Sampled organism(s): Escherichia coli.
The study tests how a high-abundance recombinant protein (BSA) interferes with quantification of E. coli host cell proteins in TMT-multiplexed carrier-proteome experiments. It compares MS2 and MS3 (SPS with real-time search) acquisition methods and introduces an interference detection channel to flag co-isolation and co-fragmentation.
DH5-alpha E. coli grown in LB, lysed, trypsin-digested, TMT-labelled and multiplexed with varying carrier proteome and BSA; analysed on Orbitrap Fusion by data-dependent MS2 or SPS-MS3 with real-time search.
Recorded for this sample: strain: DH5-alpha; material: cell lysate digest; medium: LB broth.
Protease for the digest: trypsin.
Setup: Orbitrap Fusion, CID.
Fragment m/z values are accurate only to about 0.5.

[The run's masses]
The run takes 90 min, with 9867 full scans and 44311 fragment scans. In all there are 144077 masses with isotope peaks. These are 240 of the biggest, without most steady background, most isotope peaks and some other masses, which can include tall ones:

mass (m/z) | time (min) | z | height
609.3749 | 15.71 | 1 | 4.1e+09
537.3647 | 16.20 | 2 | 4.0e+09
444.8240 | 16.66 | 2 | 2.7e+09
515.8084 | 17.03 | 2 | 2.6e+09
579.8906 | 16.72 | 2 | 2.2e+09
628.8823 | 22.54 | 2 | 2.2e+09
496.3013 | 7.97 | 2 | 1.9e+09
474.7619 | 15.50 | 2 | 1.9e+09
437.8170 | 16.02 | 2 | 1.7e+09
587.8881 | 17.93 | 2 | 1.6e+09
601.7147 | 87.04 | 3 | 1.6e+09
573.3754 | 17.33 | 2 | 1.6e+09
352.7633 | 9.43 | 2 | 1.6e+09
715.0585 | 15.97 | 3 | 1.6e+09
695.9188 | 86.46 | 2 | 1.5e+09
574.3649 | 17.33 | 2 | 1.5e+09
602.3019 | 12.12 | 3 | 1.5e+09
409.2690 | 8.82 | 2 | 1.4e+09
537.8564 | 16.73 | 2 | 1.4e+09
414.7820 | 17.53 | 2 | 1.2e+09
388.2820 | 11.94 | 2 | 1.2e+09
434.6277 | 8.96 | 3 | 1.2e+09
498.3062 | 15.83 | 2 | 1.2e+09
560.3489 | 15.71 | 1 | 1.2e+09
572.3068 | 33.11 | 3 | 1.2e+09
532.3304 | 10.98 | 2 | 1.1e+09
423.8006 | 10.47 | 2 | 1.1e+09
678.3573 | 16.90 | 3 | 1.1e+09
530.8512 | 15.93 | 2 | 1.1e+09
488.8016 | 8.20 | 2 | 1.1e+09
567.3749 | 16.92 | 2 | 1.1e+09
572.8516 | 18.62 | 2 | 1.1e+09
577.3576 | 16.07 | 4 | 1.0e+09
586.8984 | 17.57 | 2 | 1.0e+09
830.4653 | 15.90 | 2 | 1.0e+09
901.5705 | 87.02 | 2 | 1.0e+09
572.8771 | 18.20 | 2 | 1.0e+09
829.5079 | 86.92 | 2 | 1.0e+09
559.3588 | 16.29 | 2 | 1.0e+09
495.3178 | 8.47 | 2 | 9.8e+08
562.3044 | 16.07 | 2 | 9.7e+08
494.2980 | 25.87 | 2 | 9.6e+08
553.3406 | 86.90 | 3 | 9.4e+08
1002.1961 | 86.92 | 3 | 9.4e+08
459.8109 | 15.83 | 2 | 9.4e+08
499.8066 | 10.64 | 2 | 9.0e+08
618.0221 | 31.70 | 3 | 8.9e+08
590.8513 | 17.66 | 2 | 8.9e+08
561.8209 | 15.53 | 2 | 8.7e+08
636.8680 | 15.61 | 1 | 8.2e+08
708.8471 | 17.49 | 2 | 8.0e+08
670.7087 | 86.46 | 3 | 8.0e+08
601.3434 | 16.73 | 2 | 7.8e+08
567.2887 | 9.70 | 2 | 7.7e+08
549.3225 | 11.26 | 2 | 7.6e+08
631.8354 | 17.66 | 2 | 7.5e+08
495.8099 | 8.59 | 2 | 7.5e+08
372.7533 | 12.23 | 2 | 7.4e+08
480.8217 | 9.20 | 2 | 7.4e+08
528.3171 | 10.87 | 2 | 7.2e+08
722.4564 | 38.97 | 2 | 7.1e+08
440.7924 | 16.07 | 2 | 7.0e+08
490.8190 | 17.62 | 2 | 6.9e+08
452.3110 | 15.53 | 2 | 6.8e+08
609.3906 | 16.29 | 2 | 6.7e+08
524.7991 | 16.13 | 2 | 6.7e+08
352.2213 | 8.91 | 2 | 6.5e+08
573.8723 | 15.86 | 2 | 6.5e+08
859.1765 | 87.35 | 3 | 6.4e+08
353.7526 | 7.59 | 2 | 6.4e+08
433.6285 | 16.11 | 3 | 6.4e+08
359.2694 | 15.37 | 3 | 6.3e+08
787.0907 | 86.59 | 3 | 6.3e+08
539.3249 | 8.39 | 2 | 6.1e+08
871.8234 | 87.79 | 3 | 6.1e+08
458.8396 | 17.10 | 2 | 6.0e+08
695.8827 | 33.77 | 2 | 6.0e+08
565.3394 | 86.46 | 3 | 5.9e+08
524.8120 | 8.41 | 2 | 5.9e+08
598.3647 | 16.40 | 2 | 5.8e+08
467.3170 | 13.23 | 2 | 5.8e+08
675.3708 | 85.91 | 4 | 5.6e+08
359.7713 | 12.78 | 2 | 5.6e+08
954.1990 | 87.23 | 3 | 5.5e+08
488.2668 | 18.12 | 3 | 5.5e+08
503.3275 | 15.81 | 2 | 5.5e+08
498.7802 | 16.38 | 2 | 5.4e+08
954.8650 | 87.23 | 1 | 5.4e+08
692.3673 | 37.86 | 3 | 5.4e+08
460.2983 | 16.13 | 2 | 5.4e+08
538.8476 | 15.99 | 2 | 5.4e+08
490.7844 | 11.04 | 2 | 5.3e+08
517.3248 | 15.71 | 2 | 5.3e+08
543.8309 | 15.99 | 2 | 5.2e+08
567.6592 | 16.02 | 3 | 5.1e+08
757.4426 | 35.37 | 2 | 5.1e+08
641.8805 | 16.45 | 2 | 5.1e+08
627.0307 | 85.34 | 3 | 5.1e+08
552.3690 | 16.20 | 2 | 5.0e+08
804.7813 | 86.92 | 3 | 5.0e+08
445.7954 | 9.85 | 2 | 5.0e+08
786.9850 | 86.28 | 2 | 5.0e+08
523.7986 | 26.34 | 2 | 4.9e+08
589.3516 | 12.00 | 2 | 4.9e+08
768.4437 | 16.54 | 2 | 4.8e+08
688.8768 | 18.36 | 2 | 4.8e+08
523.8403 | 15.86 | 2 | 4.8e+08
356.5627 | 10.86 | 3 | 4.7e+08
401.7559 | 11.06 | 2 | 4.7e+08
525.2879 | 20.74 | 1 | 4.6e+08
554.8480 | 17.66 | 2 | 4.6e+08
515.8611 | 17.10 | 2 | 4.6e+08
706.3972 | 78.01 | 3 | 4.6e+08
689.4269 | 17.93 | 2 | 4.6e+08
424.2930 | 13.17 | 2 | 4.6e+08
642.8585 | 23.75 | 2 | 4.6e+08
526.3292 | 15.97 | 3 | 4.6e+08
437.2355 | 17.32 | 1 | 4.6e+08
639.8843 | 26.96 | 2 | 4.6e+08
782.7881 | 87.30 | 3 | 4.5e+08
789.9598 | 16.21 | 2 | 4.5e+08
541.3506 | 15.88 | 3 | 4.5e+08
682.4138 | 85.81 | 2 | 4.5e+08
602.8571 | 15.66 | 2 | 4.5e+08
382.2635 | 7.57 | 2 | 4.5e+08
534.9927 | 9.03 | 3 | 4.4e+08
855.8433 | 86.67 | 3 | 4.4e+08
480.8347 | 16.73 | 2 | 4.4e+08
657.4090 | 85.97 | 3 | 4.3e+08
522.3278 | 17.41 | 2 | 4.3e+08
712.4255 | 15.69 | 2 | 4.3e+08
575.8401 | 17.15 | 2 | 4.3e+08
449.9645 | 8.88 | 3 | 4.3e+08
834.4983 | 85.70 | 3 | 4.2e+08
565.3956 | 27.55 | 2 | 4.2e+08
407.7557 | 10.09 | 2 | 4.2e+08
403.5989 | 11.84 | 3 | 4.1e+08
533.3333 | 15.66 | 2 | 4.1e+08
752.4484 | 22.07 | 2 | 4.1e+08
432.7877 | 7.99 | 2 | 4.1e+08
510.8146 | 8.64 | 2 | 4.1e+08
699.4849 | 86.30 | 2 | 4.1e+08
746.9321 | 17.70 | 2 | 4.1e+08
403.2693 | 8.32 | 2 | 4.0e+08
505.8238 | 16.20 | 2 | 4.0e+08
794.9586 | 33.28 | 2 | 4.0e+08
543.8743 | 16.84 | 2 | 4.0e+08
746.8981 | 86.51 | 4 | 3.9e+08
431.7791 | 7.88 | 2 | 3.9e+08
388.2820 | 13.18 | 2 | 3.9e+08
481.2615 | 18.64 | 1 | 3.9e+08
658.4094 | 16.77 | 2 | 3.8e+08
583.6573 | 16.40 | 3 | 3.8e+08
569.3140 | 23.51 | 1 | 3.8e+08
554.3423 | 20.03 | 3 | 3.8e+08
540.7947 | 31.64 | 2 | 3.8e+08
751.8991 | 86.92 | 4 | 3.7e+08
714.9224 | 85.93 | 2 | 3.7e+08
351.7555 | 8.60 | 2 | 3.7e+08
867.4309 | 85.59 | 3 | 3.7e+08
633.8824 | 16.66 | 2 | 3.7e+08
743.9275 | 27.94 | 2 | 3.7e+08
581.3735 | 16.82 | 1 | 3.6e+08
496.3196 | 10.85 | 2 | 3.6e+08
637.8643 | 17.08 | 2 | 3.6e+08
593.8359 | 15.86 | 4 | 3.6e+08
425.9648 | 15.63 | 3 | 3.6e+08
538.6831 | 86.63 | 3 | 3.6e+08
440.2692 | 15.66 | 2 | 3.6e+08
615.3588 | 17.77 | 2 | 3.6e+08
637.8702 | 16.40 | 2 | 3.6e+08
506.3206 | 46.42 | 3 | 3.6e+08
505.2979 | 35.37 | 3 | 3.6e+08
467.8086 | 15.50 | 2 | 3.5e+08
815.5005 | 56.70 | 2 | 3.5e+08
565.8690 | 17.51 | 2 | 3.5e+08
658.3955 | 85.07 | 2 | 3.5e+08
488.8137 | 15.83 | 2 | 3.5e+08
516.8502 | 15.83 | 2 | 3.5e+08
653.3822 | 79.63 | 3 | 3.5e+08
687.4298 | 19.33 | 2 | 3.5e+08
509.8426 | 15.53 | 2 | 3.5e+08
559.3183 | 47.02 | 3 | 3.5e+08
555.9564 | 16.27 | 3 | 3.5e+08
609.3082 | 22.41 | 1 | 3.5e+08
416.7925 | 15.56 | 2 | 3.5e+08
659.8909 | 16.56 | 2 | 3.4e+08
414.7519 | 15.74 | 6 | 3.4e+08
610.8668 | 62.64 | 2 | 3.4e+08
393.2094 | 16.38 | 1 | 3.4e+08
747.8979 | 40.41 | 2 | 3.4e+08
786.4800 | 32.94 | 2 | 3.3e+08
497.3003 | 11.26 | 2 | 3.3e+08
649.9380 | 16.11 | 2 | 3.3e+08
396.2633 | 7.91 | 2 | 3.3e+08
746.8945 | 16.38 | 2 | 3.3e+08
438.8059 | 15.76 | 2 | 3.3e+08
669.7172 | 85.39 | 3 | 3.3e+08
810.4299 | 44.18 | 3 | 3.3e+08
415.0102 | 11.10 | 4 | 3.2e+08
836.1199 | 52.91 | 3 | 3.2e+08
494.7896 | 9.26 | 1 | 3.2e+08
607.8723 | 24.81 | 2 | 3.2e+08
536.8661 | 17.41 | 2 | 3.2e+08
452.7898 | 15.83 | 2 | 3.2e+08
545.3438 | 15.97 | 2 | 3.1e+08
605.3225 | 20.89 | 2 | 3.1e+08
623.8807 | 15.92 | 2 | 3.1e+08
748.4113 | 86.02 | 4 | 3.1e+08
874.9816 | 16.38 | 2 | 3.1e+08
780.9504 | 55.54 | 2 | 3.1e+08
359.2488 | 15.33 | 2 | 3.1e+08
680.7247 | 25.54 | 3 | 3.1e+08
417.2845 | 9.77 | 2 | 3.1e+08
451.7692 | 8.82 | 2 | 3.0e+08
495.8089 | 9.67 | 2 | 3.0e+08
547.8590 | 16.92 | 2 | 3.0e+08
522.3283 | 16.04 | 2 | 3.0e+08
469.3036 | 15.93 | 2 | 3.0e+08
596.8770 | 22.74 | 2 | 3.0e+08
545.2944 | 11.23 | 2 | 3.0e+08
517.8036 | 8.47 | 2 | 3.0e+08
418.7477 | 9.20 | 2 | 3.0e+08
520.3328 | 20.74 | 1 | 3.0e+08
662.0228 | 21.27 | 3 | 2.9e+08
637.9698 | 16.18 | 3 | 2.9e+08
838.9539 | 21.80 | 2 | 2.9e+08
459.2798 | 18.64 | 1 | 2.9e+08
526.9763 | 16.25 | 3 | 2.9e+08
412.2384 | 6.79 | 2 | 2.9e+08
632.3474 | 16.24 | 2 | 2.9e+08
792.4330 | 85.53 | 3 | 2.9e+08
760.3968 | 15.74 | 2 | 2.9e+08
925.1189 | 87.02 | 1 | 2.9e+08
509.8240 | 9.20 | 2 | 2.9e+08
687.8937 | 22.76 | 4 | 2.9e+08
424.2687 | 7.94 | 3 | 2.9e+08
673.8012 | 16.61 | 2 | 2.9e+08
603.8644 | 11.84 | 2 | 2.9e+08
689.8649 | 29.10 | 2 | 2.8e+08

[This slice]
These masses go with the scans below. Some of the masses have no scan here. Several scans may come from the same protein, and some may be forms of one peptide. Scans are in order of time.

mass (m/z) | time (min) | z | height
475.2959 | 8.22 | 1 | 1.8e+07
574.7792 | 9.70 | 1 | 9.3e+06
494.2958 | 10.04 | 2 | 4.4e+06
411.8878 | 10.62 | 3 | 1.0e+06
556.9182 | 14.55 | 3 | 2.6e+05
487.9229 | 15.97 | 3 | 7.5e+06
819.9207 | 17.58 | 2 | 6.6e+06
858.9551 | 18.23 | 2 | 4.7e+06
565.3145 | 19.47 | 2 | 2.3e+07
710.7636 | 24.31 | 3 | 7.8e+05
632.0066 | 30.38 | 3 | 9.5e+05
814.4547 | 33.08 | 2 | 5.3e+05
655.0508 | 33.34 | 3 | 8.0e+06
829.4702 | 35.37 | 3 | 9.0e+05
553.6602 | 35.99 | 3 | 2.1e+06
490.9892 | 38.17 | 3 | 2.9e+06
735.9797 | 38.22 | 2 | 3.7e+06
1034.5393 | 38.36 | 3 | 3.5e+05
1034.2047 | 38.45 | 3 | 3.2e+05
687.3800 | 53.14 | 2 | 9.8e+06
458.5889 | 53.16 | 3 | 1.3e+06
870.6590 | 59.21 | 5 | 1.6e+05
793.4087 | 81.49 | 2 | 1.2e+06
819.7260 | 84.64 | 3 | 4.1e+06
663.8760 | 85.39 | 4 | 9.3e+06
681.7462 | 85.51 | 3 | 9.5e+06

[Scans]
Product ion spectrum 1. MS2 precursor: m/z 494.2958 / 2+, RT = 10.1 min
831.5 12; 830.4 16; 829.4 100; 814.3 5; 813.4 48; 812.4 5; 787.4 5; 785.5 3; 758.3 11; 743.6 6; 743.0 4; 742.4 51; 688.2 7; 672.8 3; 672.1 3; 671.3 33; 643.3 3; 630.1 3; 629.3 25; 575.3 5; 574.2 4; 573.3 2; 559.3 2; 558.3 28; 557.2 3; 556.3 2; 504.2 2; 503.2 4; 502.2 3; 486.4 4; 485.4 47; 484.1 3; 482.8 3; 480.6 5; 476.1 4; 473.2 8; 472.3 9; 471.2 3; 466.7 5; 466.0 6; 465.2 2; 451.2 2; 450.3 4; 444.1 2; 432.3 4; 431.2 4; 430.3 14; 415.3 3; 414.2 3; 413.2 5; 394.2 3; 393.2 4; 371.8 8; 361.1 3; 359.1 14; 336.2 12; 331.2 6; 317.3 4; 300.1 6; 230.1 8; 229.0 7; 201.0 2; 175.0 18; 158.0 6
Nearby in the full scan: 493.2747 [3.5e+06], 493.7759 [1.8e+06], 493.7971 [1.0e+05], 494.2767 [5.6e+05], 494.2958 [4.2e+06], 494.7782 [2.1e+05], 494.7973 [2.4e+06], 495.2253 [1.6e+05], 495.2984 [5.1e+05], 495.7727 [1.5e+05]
Proposed peptide: [TMT6plex]-EAQLAAR
ID confidence: very likely
Peak identities:
175.0: y1
317.3: y3
629.3: y6
359.1: b1
671.3: b4
742.4: b5
813.4: b6
158.0: y1-NH3
229.0: y2-NH3
300.1: y3-NH3
331.2: a1
643.3: a4
430.3: y4 or b2
558.3: y5 or b3
485.4: precursor-H2O 2+
814.3: b6 M+1

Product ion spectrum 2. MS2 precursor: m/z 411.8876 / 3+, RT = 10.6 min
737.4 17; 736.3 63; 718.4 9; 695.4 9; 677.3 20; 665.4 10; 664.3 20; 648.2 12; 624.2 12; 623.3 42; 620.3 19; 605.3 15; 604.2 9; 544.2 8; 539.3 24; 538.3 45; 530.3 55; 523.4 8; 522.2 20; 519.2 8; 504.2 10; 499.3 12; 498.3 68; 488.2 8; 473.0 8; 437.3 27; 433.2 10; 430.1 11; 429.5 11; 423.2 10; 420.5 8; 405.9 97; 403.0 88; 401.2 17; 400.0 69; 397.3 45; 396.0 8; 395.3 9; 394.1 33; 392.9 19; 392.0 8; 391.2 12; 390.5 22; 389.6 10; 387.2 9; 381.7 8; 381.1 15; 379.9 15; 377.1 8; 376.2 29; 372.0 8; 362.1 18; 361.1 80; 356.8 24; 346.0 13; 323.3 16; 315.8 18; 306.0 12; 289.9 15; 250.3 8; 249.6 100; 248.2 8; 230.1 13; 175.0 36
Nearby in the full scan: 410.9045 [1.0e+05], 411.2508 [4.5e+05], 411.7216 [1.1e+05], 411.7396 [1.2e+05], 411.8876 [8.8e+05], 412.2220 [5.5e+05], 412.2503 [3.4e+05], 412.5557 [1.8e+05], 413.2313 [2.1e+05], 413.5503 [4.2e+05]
Proposed peptide: [TMT6plex]-YETLHADR
ID confidence: near certain
Peak identities:
175.0: y1
361.1: y3
498.3: y4
249.6: y4 2+
356.8: y6 2+
522.2: b2
623.3: b3
736.3: b4
437.3: b5 2+
530.3: b7 2+
504.2: b2-H2O
605.3: b3-H2O
405.9: precursor-H2O 3+
362.1: y3 M+1
499.3: y4 M+1
523.4: b2 M+1
624.2: b3 M+1
737.4: b4 M+1

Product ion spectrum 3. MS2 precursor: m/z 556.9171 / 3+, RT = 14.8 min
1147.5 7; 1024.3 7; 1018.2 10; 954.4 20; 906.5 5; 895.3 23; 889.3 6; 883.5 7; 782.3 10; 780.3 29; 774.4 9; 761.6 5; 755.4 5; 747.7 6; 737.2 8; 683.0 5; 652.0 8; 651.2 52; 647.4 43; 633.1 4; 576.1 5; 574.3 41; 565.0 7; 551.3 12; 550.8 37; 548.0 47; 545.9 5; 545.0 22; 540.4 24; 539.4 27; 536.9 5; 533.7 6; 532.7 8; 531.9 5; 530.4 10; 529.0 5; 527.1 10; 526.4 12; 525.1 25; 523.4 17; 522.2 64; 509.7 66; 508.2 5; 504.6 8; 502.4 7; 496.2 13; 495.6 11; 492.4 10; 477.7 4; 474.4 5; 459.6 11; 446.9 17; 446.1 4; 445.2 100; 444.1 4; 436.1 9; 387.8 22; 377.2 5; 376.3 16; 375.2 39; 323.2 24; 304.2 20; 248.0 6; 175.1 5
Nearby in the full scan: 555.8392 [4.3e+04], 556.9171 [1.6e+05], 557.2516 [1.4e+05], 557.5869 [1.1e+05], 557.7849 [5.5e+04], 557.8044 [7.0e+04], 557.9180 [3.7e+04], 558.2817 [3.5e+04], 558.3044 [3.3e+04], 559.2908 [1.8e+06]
Proposed peptide: [TMT6plex]-HYDEDEEFAER
ID confidence: near certain
Peak identities:
175.1: y1
304.2: y2
375.2: y3
522.2: y4
651.2: y5
780.3: y6
895.3: y7
1024.3: y8
323.2: b3 2+
774.4: b4
387.8: b4 2+
889.3: b5
445.2: b5 2+
509.7: b6 2+
1147.5: b7
574.3: b7 2+
647.4: b8 2+
747.7: b10 2+
436.1: b5-H2O 2+
502.4: a2
550.8: precursor-H2O 3+
523.4: y4 M+1

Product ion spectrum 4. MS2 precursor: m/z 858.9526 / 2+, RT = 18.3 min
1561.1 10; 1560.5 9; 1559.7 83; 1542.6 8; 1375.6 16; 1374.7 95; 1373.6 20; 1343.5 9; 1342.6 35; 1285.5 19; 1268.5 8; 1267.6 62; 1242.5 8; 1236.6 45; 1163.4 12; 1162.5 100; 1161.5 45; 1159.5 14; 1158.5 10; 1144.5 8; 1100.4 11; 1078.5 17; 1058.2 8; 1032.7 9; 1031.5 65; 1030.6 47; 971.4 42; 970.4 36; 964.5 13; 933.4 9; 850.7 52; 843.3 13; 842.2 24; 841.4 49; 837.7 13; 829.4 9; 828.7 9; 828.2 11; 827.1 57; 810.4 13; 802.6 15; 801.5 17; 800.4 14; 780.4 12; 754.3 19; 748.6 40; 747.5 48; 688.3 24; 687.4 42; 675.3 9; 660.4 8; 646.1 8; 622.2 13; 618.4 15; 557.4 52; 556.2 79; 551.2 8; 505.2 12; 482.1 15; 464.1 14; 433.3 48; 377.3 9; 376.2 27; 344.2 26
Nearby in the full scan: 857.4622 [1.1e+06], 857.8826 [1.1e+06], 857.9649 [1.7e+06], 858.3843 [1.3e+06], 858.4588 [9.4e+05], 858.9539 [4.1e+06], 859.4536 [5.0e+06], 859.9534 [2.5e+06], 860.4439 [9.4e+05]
Proposed peptide: [TMT6plex]-NPDMPADELEK[TMT6plex]
ID confidence: near certain
Peak identities:
376.2: y1
505.2: y2
618.4: y3
747.5: y4
933.4: y6
1030.6: y7
1161.5: y8
1373.6: y10
344.2: b1
556.2: b3
970.4: b7
1144.5: y8-NH3
687.4: b4 or y10 2+
377.3: y1 M+1

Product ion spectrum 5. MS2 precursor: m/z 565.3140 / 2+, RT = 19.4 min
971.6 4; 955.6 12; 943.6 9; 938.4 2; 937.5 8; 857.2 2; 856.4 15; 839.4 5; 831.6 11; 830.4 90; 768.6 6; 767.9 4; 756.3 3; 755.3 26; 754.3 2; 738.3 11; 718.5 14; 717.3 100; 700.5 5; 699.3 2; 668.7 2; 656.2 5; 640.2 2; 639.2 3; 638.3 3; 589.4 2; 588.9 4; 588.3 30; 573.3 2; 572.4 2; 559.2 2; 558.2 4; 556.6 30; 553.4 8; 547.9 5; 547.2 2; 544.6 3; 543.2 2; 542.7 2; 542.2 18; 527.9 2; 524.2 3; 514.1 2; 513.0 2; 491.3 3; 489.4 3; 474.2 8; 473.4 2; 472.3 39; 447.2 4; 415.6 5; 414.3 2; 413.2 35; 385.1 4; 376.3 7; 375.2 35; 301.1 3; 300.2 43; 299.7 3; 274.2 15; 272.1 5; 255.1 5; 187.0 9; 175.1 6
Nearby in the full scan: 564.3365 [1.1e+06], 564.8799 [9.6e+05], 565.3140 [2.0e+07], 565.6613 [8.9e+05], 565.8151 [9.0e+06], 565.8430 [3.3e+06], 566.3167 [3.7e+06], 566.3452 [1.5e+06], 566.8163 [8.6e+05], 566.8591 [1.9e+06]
Proposed peptide: unknown

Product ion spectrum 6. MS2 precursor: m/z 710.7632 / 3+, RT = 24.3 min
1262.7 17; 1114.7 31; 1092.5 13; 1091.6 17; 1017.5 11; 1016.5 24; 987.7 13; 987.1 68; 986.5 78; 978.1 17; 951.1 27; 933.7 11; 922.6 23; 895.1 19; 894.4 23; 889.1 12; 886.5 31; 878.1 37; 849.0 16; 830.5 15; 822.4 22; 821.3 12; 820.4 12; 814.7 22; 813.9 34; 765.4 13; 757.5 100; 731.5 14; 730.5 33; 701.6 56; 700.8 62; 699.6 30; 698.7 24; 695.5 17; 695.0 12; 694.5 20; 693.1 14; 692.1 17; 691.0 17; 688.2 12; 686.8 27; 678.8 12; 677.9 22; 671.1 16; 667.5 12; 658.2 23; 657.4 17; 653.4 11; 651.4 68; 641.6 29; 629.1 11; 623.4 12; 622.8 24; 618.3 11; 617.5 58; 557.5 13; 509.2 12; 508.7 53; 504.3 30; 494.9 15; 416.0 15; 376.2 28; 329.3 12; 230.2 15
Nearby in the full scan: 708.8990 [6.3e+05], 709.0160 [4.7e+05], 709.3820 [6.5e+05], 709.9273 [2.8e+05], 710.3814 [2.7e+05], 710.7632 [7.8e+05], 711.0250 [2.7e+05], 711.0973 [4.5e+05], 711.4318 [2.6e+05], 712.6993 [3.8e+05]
Proposed peptide: [TMT6plex]-NK[TMT6plex]EGEPMGVIIQK[TMT6plex]
ID confidence: near certain
Peak identities:
376.2: y1
504.3: y2
617.5: y3
730.5: y4
886.5: y6
1114.7: y8
830.5: b3
1016.5: b5
508.7: b5 2+
700.8: b9 2+
757.5: b10 2+
813.9: b11 2+
878.1: b12 2+
622.8: b7 2+ or y9 2+
618.3: y3 M+1
731.5: y4 M+1
1017.5: b5 M+1

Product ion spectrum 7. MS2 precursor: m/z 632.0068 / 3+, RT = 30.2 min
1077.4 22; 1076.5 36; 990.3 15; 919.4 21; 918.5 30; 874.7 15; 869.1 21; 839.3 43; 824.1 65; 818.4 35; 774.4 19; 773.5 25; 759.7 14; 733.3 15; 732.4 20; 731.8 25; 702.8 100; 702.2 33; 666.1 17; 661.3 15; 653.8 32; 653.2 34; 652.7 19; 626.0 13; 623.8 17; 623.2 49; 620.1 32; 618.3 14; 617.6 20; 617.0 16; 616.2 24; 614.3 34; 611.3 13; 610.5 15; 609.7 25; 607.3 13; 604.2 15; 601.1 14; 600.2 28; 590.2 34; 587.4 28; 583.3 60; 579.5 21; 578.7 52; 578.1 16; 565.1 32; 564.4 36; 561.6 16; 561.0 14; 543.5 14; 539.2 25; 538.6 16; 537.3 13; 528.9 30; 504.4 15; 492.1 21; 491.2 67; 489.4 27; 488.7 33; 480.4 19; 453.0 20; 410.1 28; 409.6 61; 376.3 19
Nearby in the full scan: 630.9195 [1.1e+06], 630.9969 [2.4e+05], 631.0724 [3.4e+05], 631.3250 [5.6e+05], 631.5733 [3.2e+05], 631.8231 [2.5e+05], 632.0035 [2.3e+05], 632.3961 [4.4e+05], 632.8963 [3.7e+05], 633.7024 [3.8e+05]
Proposed peptide: [TMT6plex]-LSDEVTDSPMVDK[TMT6plex]
ID confidence: near certain
Peak identities:
376.3: y1
491.2: y2
590.2: y3
818.4: y5
453.0: y6 2+
561.6: y8 2+
773.5: b5
1076.5: b8
587.4: b9 2+
653.2: b10 2+
702.8: b11 2+
759.7: b12 2+
626.0: precursor-H2O 3+
492.1: y2 M+1
1077.4: b8 M+1

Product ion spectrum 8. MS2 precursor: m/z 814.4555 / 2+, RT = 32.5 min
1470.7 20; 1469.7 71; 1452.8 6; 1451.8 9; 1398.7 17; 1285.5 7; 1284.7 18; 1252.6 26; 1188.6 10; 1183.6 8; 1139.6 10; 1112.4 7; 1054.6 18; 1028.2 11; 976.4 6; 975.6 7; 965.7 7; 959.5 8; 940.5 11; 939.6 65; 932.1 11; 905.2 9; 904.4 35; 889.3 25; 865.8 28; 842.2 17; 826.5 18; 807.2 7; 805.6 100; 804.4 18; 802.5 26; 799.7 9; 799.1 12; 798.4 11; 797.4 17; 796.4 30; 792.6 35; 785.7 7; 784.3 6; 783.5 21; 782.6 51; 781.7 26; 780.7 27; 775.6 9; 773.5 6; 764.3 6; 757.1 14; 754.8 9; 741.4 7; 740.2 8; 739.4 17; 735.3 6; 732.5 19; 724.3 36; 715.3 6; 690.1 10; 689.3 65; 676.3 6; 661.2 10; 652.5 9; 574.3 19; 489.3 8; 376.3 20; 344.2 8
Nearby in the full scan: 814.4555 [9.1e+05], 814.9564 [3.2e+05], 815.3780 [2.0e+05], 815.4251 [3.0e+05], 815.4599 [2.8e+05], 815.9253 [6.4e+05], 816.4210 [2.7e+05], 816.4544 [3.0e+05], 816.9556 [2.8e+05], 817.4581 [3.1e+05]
Proposed peptide: [TMT6plex]-NTEDLSSYLK[TMT6plex]
ID confidence: near certain
Peak identities:
376.3: y1
489.3: y2
652.5: y3
739.4: y4
826.5: y5
939.6: y6
1054.6: y7
1183.6: y8
1284.7: y9
344.2: b1
574.3: b3
689.3: b4
802.5: b5
889.3: b6
1139.6: b8
1252.6: b9
959.5: b7-NH3
805.6: precursor-H2O 2+
690.1: b4 M+1
940.5: y6 M+1

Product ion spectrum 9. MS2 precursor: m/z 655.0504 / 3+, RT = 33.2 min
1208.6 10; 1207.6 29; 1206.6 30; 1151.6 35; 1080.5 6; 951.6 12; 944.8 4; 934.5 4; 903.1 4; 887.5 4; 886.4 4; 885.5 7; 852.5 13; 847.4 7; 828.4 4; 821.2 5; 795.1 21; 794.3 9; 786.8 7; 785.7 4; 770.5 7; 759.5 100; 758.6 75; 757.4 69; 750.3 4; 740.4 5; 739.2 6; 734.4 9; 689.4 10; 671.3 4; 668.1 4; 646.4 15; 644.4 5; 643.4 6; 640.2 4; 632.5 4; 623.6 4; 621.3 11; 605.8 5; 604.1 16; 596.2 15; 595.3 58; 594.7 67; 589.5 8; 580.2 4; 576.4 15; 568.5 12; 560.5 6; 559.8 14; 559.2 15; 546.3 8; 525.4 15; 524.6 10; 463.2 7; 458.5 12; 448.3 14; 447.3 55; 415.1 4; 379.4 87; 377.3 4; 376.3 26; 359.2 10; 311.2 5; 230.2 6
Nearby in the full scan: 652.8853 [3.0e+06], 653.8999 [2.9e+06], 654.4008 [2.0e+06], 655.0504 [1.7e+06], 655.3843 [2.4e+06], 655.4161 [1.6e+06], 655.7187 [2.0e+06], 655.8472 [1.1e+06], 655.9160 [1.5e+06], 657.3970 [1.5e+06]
Proposed peptide: [TMT6plex]-QTIVVDYSAPNVAK[TMT6plex]
ID confidence: near certain
Peak identities:
376.3: y1
447.3: y2
546.3: y3
757.4: y5
379.4: y5 2+
828.4: y6
458.5: y7 2+
671.3: b4
770.5: b5
885.5: b6
524.6: b7 2+
568.5: b8 2+
1206.6: b9
604.1: b9 2+
758.6: b12 2+
359.2: y1-NH3
559.2: b8-H2O 2+
594.7: b9-H2O 2+
794.3: b13 2+ or y13-H2O 2+
377.3: y1 M+1
448.3: y2 M+1
886.4: b6 M+1
1207.6: b9 M+1

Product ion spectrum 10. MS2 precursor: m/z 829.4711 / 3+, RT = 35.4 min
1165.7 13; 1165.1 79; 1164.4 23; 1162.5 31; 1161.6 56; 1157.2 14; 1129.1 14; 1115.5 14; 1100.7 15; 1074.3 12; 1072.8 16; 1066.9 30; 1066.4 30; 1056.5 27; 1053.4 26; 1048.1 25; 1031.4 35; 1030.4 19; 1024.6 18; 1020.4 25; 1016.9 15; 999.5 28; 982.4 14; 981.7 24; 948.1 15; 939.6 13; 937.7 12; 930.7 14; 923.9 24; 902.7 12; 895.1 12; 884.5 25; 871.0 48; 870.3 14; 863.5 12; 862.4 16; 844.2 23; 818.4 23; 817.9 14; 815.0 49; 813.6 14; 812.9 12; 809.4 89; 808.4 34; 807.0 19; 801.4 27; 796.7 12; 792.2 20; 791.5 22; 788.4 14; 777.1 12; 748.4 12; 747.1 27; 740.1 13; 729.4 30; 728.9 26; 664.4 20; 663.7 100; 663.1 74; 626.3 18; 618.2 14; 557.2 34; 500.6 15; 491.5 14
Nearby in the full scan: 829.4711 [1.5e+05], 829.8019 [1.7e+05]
Relative to scan 4, this peptide measures about 769.50 Da heavier. Shared peaks include scan 4's y3, y7 and y8.
Proposed peptide: [TMT6plex]-LVAEK[TMT6plex]NPDMPADELEK[TMT6plex]
ID confidence: near certain
Peak identities:
618.2: y3
862.4: y5
1030.4: y7
1161.6: y8
1072.8: y15 2+
999.5: b5
557.2: b6 2+
663.7: b8 2+
728.9: b9 2+
812.9: b11 2+
870.3: b12 2+
1162.5: y8 M+1

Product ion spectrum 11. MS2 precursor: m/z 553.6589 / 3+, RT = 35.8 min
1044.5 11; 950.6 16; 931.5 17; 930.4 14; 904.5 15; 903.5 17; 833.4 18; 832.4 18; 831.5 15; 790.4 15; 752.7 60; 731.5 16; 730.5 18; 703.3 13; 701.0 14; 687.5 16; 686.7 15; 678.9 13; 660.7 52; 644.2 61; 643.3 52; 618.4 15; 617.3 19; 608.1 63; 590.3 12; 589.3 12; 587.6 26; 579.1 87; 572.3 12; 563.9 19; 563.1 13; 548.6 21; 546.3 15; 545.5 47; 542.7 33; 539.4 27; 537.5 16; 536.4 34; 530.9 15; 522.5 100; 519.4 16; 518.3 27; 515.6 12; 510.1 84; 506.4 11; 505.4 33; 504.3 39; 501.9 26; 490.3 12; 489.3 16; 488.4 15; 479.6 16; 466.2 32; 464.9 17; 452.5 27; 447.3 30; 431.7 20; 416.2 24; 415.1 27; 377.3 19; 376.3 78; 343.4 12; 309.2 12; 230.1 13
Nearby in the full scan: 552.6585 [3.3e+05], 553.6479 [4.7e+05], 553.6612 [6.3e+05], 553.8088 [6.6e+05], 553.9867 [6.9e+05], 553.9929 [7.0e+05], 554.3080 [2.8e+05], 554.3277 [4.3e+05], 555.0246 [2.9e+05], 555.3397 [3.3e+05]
Compared with scan 6, the neutral mass is about 471.31 Da lighter. The peaks in common include that scan's y1, y2, y3 and y4.
Proposed peptide: [TMT6plex]-EGEPMGVIIQK[TMT6plex]
ID confidence: very likely
Peak identities:
376.3: y1
504.3: y2
617.3: y3
309.2: y3 2+
730.5: y4
377.3: y1 M+1

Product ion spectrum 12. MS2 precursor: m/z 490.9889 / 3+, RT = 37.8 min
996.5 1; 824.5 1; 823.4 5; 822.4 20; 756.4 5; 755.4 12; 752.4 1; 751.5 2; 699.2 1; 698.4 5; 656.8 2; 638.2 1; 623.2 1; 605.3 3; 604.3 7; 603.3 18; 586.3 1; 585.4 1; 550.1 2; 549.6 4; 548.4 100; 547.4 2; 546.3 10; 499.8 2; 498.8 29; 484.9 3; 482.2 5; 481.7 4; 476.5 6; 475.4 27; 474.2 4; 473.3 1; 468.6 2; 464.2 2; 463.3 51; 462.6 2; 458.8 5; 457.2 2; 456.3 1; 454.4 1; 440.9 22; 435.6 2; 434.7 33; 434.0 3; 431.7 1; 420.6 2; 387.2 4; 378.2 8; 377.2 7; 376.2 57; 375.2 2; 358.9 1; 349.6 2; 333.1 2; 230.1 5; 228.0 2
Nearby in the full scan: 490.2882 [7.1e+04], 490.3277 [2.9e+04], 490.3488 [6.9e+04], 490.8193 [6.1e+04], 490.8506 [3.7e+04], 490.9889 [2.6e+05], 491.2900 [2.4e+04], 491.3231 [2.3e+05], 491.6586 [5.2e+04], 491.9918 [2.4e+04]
Proposed peptide: [TMT6plex]-LANAVGIGAVK[TMT6plex]
ID confidence: near certain
Peak identities:
376.2: y1
475.4: y2
546.3: y3
603.3: y4
387.2: y6 2+
698.4: b5
755.4: b6
378.2: b6 2+
434.7: b7 2+
463.3: b8 2+
996.5: b9
498.8: b9 2+
548.4: b10 2+
377.2: y1 M+1
476.5: y2 M+1
547.4: y3 M+1
604.3: y4 M+1
756.4: b6 M+1

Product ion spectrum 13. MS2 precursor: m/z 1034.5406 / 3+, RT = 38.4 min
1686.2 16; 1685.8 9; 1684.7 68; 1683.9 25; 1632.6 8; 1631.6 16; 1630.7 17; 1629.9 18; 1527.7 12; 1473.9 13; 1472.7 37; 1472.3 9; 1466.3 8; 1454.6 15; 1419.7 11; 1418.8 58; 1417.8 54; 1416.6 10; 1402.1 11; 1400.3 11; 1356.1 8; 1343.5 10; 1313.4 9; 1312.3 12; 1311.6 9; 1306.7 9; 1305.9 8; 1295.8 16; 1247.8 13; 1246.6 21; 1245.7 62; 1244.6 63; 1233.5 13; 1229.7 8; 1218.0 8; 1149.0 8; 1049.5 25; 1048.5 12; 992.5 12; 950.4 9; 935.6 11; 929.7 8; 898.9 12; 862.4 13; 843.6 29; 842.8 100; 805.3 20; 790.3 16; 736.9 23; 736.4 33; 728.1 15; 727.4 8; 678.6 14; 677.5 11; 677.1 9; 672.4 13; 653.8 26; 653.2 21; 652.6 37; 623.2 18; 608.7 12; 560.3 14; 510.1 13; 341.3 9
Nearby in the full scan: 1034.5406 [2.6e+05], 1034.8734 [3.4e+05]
Proposed peptide: [TMT6plex]-YSPVEGADANALPDQ[Deamidated]VPEEVK[TMT6plex]EER
ID confidence: likely
Not ruled out: [TMT6plex]-YSPVEGADANALPDQVPEEVK[TMT6plex]EER via the M+1 peak, long shot; [TMT6plex]-YSPVEGADAN[Deamidated]ALPDQVPEEVK[TMT6plex]EER, long shot
Peak identities for the first candidate:
790.3: y4
510.1: y6 2+
1244.6: y8
1343.5: y9
672.4: y9 2+
1472.7: y10
736.9: y10 2+
1684.7: y12
992.5: y15 2+
1149.0: y19 2+
1311.6: y22 2+
805.3: b5
862.4: b6
1048.5: b8
1233.5: b10
1417.8: b12
1629.9: b14
929.7: b16 2+
842.8: y12 2+ or y21 3+
1245.7: y8 M+1
1418.8: b12 M+1
1473.9: y10 M+1
1685.8: y12 M+1

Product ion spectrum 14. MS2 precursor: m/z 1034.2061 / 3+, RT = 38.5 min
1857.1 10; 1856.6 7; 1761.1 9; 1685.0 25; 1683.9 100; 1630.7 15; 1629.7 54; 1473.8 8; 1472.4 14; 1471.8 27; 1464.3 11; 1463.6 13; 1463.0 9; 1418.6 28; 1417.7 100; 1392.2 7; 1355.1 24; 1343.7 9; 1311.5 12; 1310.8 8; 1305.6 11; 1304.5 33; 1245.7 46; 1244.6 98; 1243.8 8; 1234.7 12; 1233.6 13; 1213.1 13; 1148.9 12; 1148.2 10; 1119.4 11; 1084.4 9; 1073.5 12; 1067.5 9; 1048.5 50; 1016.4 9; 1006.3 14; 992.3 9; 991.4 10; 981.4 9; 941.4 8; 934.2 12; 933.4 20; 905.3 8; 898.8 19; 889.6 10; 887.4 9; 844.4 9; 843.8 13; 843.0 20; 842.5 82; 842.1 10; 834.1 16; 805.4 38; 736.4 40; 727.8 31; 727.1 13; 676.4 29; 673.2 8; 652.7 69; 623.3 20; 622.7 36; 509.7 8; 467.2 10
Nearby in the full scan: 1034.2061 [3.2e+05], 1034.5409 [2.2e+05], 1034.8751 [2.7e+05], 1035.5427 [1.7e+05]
Proposed peptide: [TMT6plex]-YSPVEGADANALPDQVPEEVK[TMT6plex]EER
ID confidence: near certain
Peak identities:
889.6: y5
509.7: y6 2+
1244.6: y8
622.7: y8 2+
1343.7: y9
1471.8: y10
736.4: y10 2+
1683.9: y12
842.5: y12 2+
898.8: y13 2+
991.4: y15 2+
1084.4: y17 2+
1148.9: y19 2+
1213.1: y20 2+
1311.5: y22 2+
1355.1: y23 2+
676.4: b4
805.4: b5
933.4: b7
1048.5: b8
1119.4: b9
1233.6: b10
1304.5: b11
652.7: b11 2+
1417.7: b12
1629.7: b14
1856.6: b16
1463.6: b23 2+
844.4: b6-H2O
934.2: b7 M+1
1234.7: b10 M+1
1245.7: y8 M+1
1305.6: b11 M+1
1418.6: b12 M+1
1630.7: b14 M+1
1685.0: y12 M+1

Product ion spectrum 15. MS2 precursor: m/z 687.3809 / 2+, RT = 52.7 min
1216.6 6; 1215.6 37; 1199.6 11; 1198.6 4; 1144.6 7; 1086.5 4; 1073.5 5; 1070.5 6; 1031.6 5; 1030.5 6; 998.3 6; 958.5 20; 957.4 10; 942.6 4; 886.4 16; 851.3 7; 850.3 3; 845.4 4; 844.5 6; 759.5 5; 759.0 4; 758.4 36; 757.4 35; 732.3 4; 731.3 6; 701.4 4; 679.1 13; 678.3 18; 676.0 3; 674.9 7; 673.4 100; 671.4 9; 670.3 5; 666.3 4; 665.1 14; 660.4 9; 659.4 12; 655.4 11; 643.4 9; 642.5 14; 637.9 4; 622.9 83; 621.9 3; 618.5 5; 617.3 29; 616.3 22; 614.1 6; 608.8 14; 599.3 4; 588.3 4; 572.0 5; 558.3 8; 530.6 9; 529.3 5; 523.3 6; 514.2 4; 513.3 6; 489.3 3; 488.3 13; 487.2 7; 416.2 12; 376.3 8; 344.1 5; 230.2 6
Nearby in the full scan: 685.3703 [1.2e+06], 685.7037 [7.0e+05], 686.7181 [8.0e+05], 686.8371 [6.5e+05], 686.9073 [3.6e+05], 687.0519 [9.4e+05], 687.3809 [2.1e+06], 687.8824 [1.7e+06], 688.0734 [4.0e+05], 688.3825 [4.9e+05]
Proposed peptide: [TMT6plex]-ADLLDEALER
ID confidence: near certain
Peak identities:
488.3: y4
617.3: y5
958.5: y8
1073.5: y9
416.2: b2
529.3: b3
642.5: b4
757.4: b5
886.4: b6
957.4: b7
1070.5: b8
1199.6: b9
599.3: y5-H2O
678.3: precursor-H2O 2+
489.3: y4 M+1

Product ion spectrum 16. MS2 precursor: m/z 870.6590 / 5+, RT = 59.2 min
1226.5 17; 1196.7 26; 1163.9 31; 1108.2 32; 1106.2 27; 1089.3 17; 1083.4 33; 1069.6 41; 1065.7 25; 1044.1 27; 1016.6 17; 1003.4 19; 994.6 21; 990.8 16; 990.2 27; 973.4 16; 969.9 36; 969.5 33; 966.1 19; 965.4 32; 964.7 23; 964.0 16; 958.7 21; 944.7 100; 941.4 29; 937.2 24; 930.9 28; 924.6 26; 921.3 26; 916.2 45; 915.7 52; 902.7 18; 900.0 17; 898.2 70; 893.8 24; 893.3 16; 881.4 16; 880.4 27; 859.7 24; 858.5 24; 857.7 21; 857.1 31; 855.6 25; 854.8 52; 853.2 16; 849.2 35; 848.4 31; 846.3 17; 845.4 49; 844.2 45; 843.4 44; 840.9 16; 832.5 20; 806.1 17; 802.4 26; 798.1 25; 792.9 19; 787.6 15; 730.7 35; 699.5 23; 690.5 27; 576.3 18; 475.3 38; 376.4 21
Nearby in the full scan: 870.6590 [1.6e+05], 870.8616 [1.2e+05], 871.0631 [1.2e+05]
Proposed peptide: no peptide assigned

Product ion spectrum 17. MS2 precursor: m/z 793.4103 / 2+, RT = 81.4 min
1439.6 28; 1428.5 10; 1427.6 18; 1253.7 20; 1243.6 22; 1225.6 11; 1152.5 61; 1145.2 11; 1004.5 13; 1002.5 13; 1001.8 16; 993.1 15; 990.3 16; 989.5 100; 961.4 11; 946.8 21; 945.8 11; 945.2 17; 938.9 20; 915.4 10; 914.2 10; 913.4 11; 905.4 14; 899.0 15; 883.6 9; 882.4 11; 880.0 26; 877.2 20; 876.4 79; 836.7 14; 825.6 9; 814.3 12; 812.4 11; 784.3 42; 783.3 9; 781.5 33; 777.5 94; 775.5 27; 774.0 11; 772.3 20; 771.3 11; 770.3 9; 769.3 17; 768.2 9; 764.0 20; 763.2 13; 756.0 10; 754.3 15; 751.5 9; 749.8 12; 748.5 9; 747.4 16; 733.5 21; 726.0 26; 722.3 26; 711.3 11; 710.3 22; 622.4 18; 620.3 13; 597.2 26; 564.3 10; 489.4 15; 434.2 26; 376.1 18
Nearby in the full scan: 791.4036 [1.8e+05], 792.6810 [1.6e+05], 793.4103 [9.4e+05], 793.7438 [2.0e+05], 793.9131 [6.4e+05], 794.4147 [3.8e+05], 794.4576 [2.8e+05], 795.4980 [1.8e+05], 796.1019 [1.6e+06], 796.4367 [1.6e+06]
Proposed peptide: no confident match

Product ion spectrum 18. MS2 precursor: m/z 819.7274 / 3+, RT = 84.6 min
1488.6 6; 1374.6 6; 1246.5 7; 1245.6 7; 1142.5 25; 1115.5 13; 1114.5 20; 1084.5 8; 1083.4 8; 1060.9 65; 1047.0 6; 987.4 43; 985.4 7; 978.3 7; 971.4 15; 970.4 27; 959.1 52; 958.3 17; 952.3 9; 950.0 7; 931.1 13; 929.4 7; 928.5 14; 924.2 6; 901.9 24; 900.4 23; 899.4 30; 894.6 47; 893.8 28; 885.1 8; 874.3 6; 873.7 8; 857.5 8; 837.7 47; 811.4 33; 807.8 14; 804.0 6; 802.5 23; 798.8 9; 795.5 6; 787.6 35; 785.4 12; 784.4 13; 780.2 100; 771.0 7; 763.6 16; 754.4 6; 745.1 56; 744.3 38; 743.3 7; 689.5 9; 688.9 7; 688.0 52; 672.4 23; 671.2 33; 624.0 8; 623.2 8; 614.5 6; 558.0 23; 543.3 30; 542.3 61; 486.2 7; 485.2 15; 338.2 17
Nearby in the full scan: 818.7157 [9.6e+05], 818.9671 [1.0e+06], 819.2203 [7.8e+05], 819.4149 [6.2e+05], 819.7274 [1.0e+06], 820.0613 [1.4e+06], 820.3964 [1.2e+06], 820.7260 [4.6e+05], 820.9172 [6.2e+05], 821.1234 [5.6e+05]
Proposed peptide: [TMT6plex]-QQQENAGEMELADLEGFYR
ID confidence: near certain
Peak identities:
338.2: y2
485.2: y3
542.3: y4
671.2: y5
784.4: y6
899.4: y7
970.4: y8
1083.4: y9
743.3: b4
857.5: b5
928.5: b6
985.4: b7
1114.5: b8
1245.6: b9
623.2: b9 2+
1374.6: b10
688.0: b10 2+
744.3: b11 2+
780.2: b12 2+
837.7: b13 2+
893.8: b14 2+
958.3: b15 2+
987.4: b16 2+
1060.9: b17 2+
1142.5: b18 2+
771.0: b12-H2O 2+
885.1: b14-H2O 2+
543.3: y4 M+1
929.4: b6 M+1
971.4: y8 M+1
1115.5: b8 M+1

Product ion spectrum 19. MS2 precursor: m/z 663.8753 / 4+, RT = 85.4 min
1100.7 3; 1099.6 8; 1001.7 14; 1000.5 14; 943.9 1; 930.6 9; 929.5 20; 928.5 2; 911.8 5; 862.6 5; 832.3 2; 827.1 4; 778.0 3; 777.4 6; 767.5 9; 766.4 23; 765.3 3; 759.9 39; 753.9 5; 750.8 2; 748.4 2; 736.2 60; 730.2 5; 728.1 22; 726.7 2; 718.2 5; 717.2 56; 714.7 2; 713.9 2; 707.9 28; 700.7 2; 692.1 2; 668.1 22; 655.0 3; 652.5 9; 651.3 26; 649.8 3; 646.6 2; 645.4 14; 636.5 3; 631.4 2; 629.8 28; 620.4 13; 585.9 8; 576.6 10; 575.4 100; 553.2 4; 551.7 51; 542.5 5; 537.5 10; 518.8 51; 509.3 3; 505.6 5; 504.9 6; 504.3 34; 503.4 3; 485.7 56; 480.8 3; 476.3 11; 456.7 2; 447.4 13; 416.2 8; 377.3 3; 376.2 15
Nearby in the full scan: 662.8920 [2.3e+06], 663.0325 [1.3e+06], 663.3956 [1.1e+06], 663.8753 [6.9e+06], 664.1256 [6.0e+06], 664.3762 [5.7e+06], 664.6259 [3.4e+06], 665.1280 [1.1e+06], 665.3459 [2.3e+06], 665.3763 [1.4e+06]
Proposed peptide: [TMT6plex]-K[TMT6plex]EDELPFHVVAYDFGAK[TMT6plex]
ID confidence: near certain
Peak identities:
376.2: y1
447.4: y2
504.3: y3
651.3: y4
766.4: y5
929.5: y6
1000.5: y7
1099.6: y8
416.2: b3 2+
480.8: b4 2+
537.5: b5 2+
585.9: b6 2+
728.1: b8 2+
485.7: b8 3+
777.4: b9 2+
518.8: b9 3+
827.1: b10 2+
551.7: b10 3+
862.6: b11 2+
575.4: b11 3+
629.8: b12 3+
717.2: b14 3+
736.2: b15 3+
759.9: b16 3+
748.4: y5-H2O
668.1: b13 3+ or y10 2+
377.3: y1 M+1
652.5: y4 M+1
767.5: y5 M+1
930.6: y6 M+1
1100.7: y8 M+1

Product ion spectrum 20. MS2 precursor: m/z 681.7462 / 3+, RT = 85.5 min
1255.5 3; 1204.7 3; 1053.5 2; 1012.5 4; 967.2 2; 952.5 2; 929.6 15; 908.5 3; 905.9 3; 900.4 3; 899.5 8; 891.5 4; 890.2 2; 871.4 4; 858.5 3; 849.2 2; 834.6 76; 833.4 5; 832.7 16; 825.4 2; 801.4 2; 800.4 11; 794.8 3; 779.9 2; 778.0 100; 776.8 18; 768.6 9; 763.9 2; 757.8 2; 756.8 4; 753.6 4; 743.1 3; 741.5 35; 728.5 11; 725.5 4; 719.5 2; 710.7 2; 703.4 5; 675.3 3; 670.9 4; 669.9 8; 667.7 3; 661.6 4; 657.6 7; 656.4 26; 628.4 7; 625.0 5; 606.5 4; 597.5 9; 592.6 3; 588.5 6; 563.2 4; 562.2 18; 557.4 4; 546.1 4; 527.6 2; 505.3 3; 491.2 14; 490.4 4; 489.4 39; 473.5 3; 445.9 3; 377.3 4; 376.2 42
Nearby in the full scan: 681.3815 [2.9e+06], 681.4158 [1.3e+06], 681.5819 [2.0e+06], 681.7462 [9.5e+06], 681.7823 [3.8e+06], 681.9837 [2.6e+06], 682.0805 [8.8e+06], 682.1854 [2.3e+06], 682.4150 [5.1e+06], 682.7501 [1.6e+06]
Proposed peptide: [TMT6plex]-LTIVPAQTSAEDVLK[TMT6plex]
ID confidence: near certain
Peak identities:
376.2: y1
489.4: y2
588.5: y3
703.4: y4
832.7: y5
800.4: y13 2+
557.4: b3
656.4: b4
753.6: b5
952.5: b7
728.5: b12 2+
778.0: b13 2+
834.6: b14 2+
562.2: b9-H2O 2+
597.5: b10-H2O 2+
377.3: y1 M+1
490.4: y2 M+1

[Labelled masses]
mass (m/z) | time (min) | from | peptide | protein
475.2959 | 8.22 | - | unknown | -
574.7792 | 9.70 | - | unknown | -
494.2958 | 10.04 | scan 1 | [TMT6plex]-EAQLAAR | argS
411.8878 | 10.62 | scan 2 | [TMT6plex]-YETLHADR | argS
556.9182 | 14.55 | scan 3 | [TMT6plex]-HYDEDEEFAER | argS
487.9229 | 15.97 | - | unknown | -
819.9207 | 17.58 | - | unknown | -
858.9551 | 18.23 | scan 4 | [TMT6plex]-NPDMPADELEK[TMT6plex] | argS
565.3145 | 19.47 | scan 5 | unknown | -
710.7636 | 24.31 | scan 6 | [TMT6plex]-NK[TMT6plex]EGEPMGVIIQK[TMT6plex] | argS
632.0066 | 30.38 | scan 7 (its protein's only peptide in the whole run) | [TMT6plex]-LSDEVTDSPMVDK[TMT6plex] | mipA (rests on one peptide)
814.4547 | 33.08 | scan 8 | [TMT6plex]-NTEDLSSYLK[TMT6plex] | carA
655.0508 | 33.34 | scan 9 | [TMT6plex]-QTIVVDYSAPNVAK[TMT6plex] | argS
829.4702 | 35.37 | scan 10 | [TMT6plex]-LVAEK[TMT6plex]NPDMPADELEK[TMT6plex] | argS
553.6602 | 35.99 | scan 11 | [TMT6plex]-EGEPMGVIIQK[TMT6plex] | argS
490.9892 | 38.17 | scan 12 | [TMT6plex]-LANAVGIGAVK[TMT6plex] | argS
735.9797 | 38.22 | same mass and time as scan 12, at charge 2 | [TMT6plex]-LANAVGIGAVK[TMT6plex] | argS
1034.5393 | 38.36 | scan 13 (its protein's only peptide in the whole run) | [TMT6plex]-YSPVEGADANALPDQ[Deamidated]VPEEVK[TMT6plex]EER (modification uncertain) | rimO (rests on one peptide)
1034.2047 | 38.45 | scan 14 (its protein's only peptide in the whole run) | [TMT6plex]-YSPVEGADANALPDQVPEEVK[TMT6plex]EER | rimO (rests on one peptide)
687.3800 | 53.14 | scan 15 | [TMT6plex]-ADLLDEALER | argS
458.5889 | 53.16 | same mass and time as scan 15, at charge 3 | [TMT6plex]-ADLLDEALER | argS
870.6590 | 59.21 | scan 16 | unknown | -
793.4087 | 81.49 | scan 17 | unknown | -
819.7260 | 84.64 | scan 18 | [TMT6plex]-QQQENAGEMELADLEGFYR | argS
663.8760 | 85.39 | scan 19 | [TMT6plex]-K[TMT6plex]EDELPFHVVAYDFGAK[TMT6plex] | carA
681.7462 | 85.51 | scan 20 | [TMT6plex]-LTIVPAQTSAEDVLK[TMT6plex] | carA

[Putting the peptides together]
- Scans 1, 2, 3, 4, 6, 9, 10, 11, 12, 15 and 18: 11 peptides of Arginine--tRNA ligase (argS, Q8XCH2). These scans cover residues 113-126, 176-194, 199-209, 294-306, 325-332, 391-400, 404-430 and 493-499 of its 577 residues.
- Scans 8, 19 and 20: 3 peptides of Carbamoyl phosphate synthase small chain (carA, P0A6F2). These scans cover residues 94-103, 186-202 and 216-230 of its 382 residues.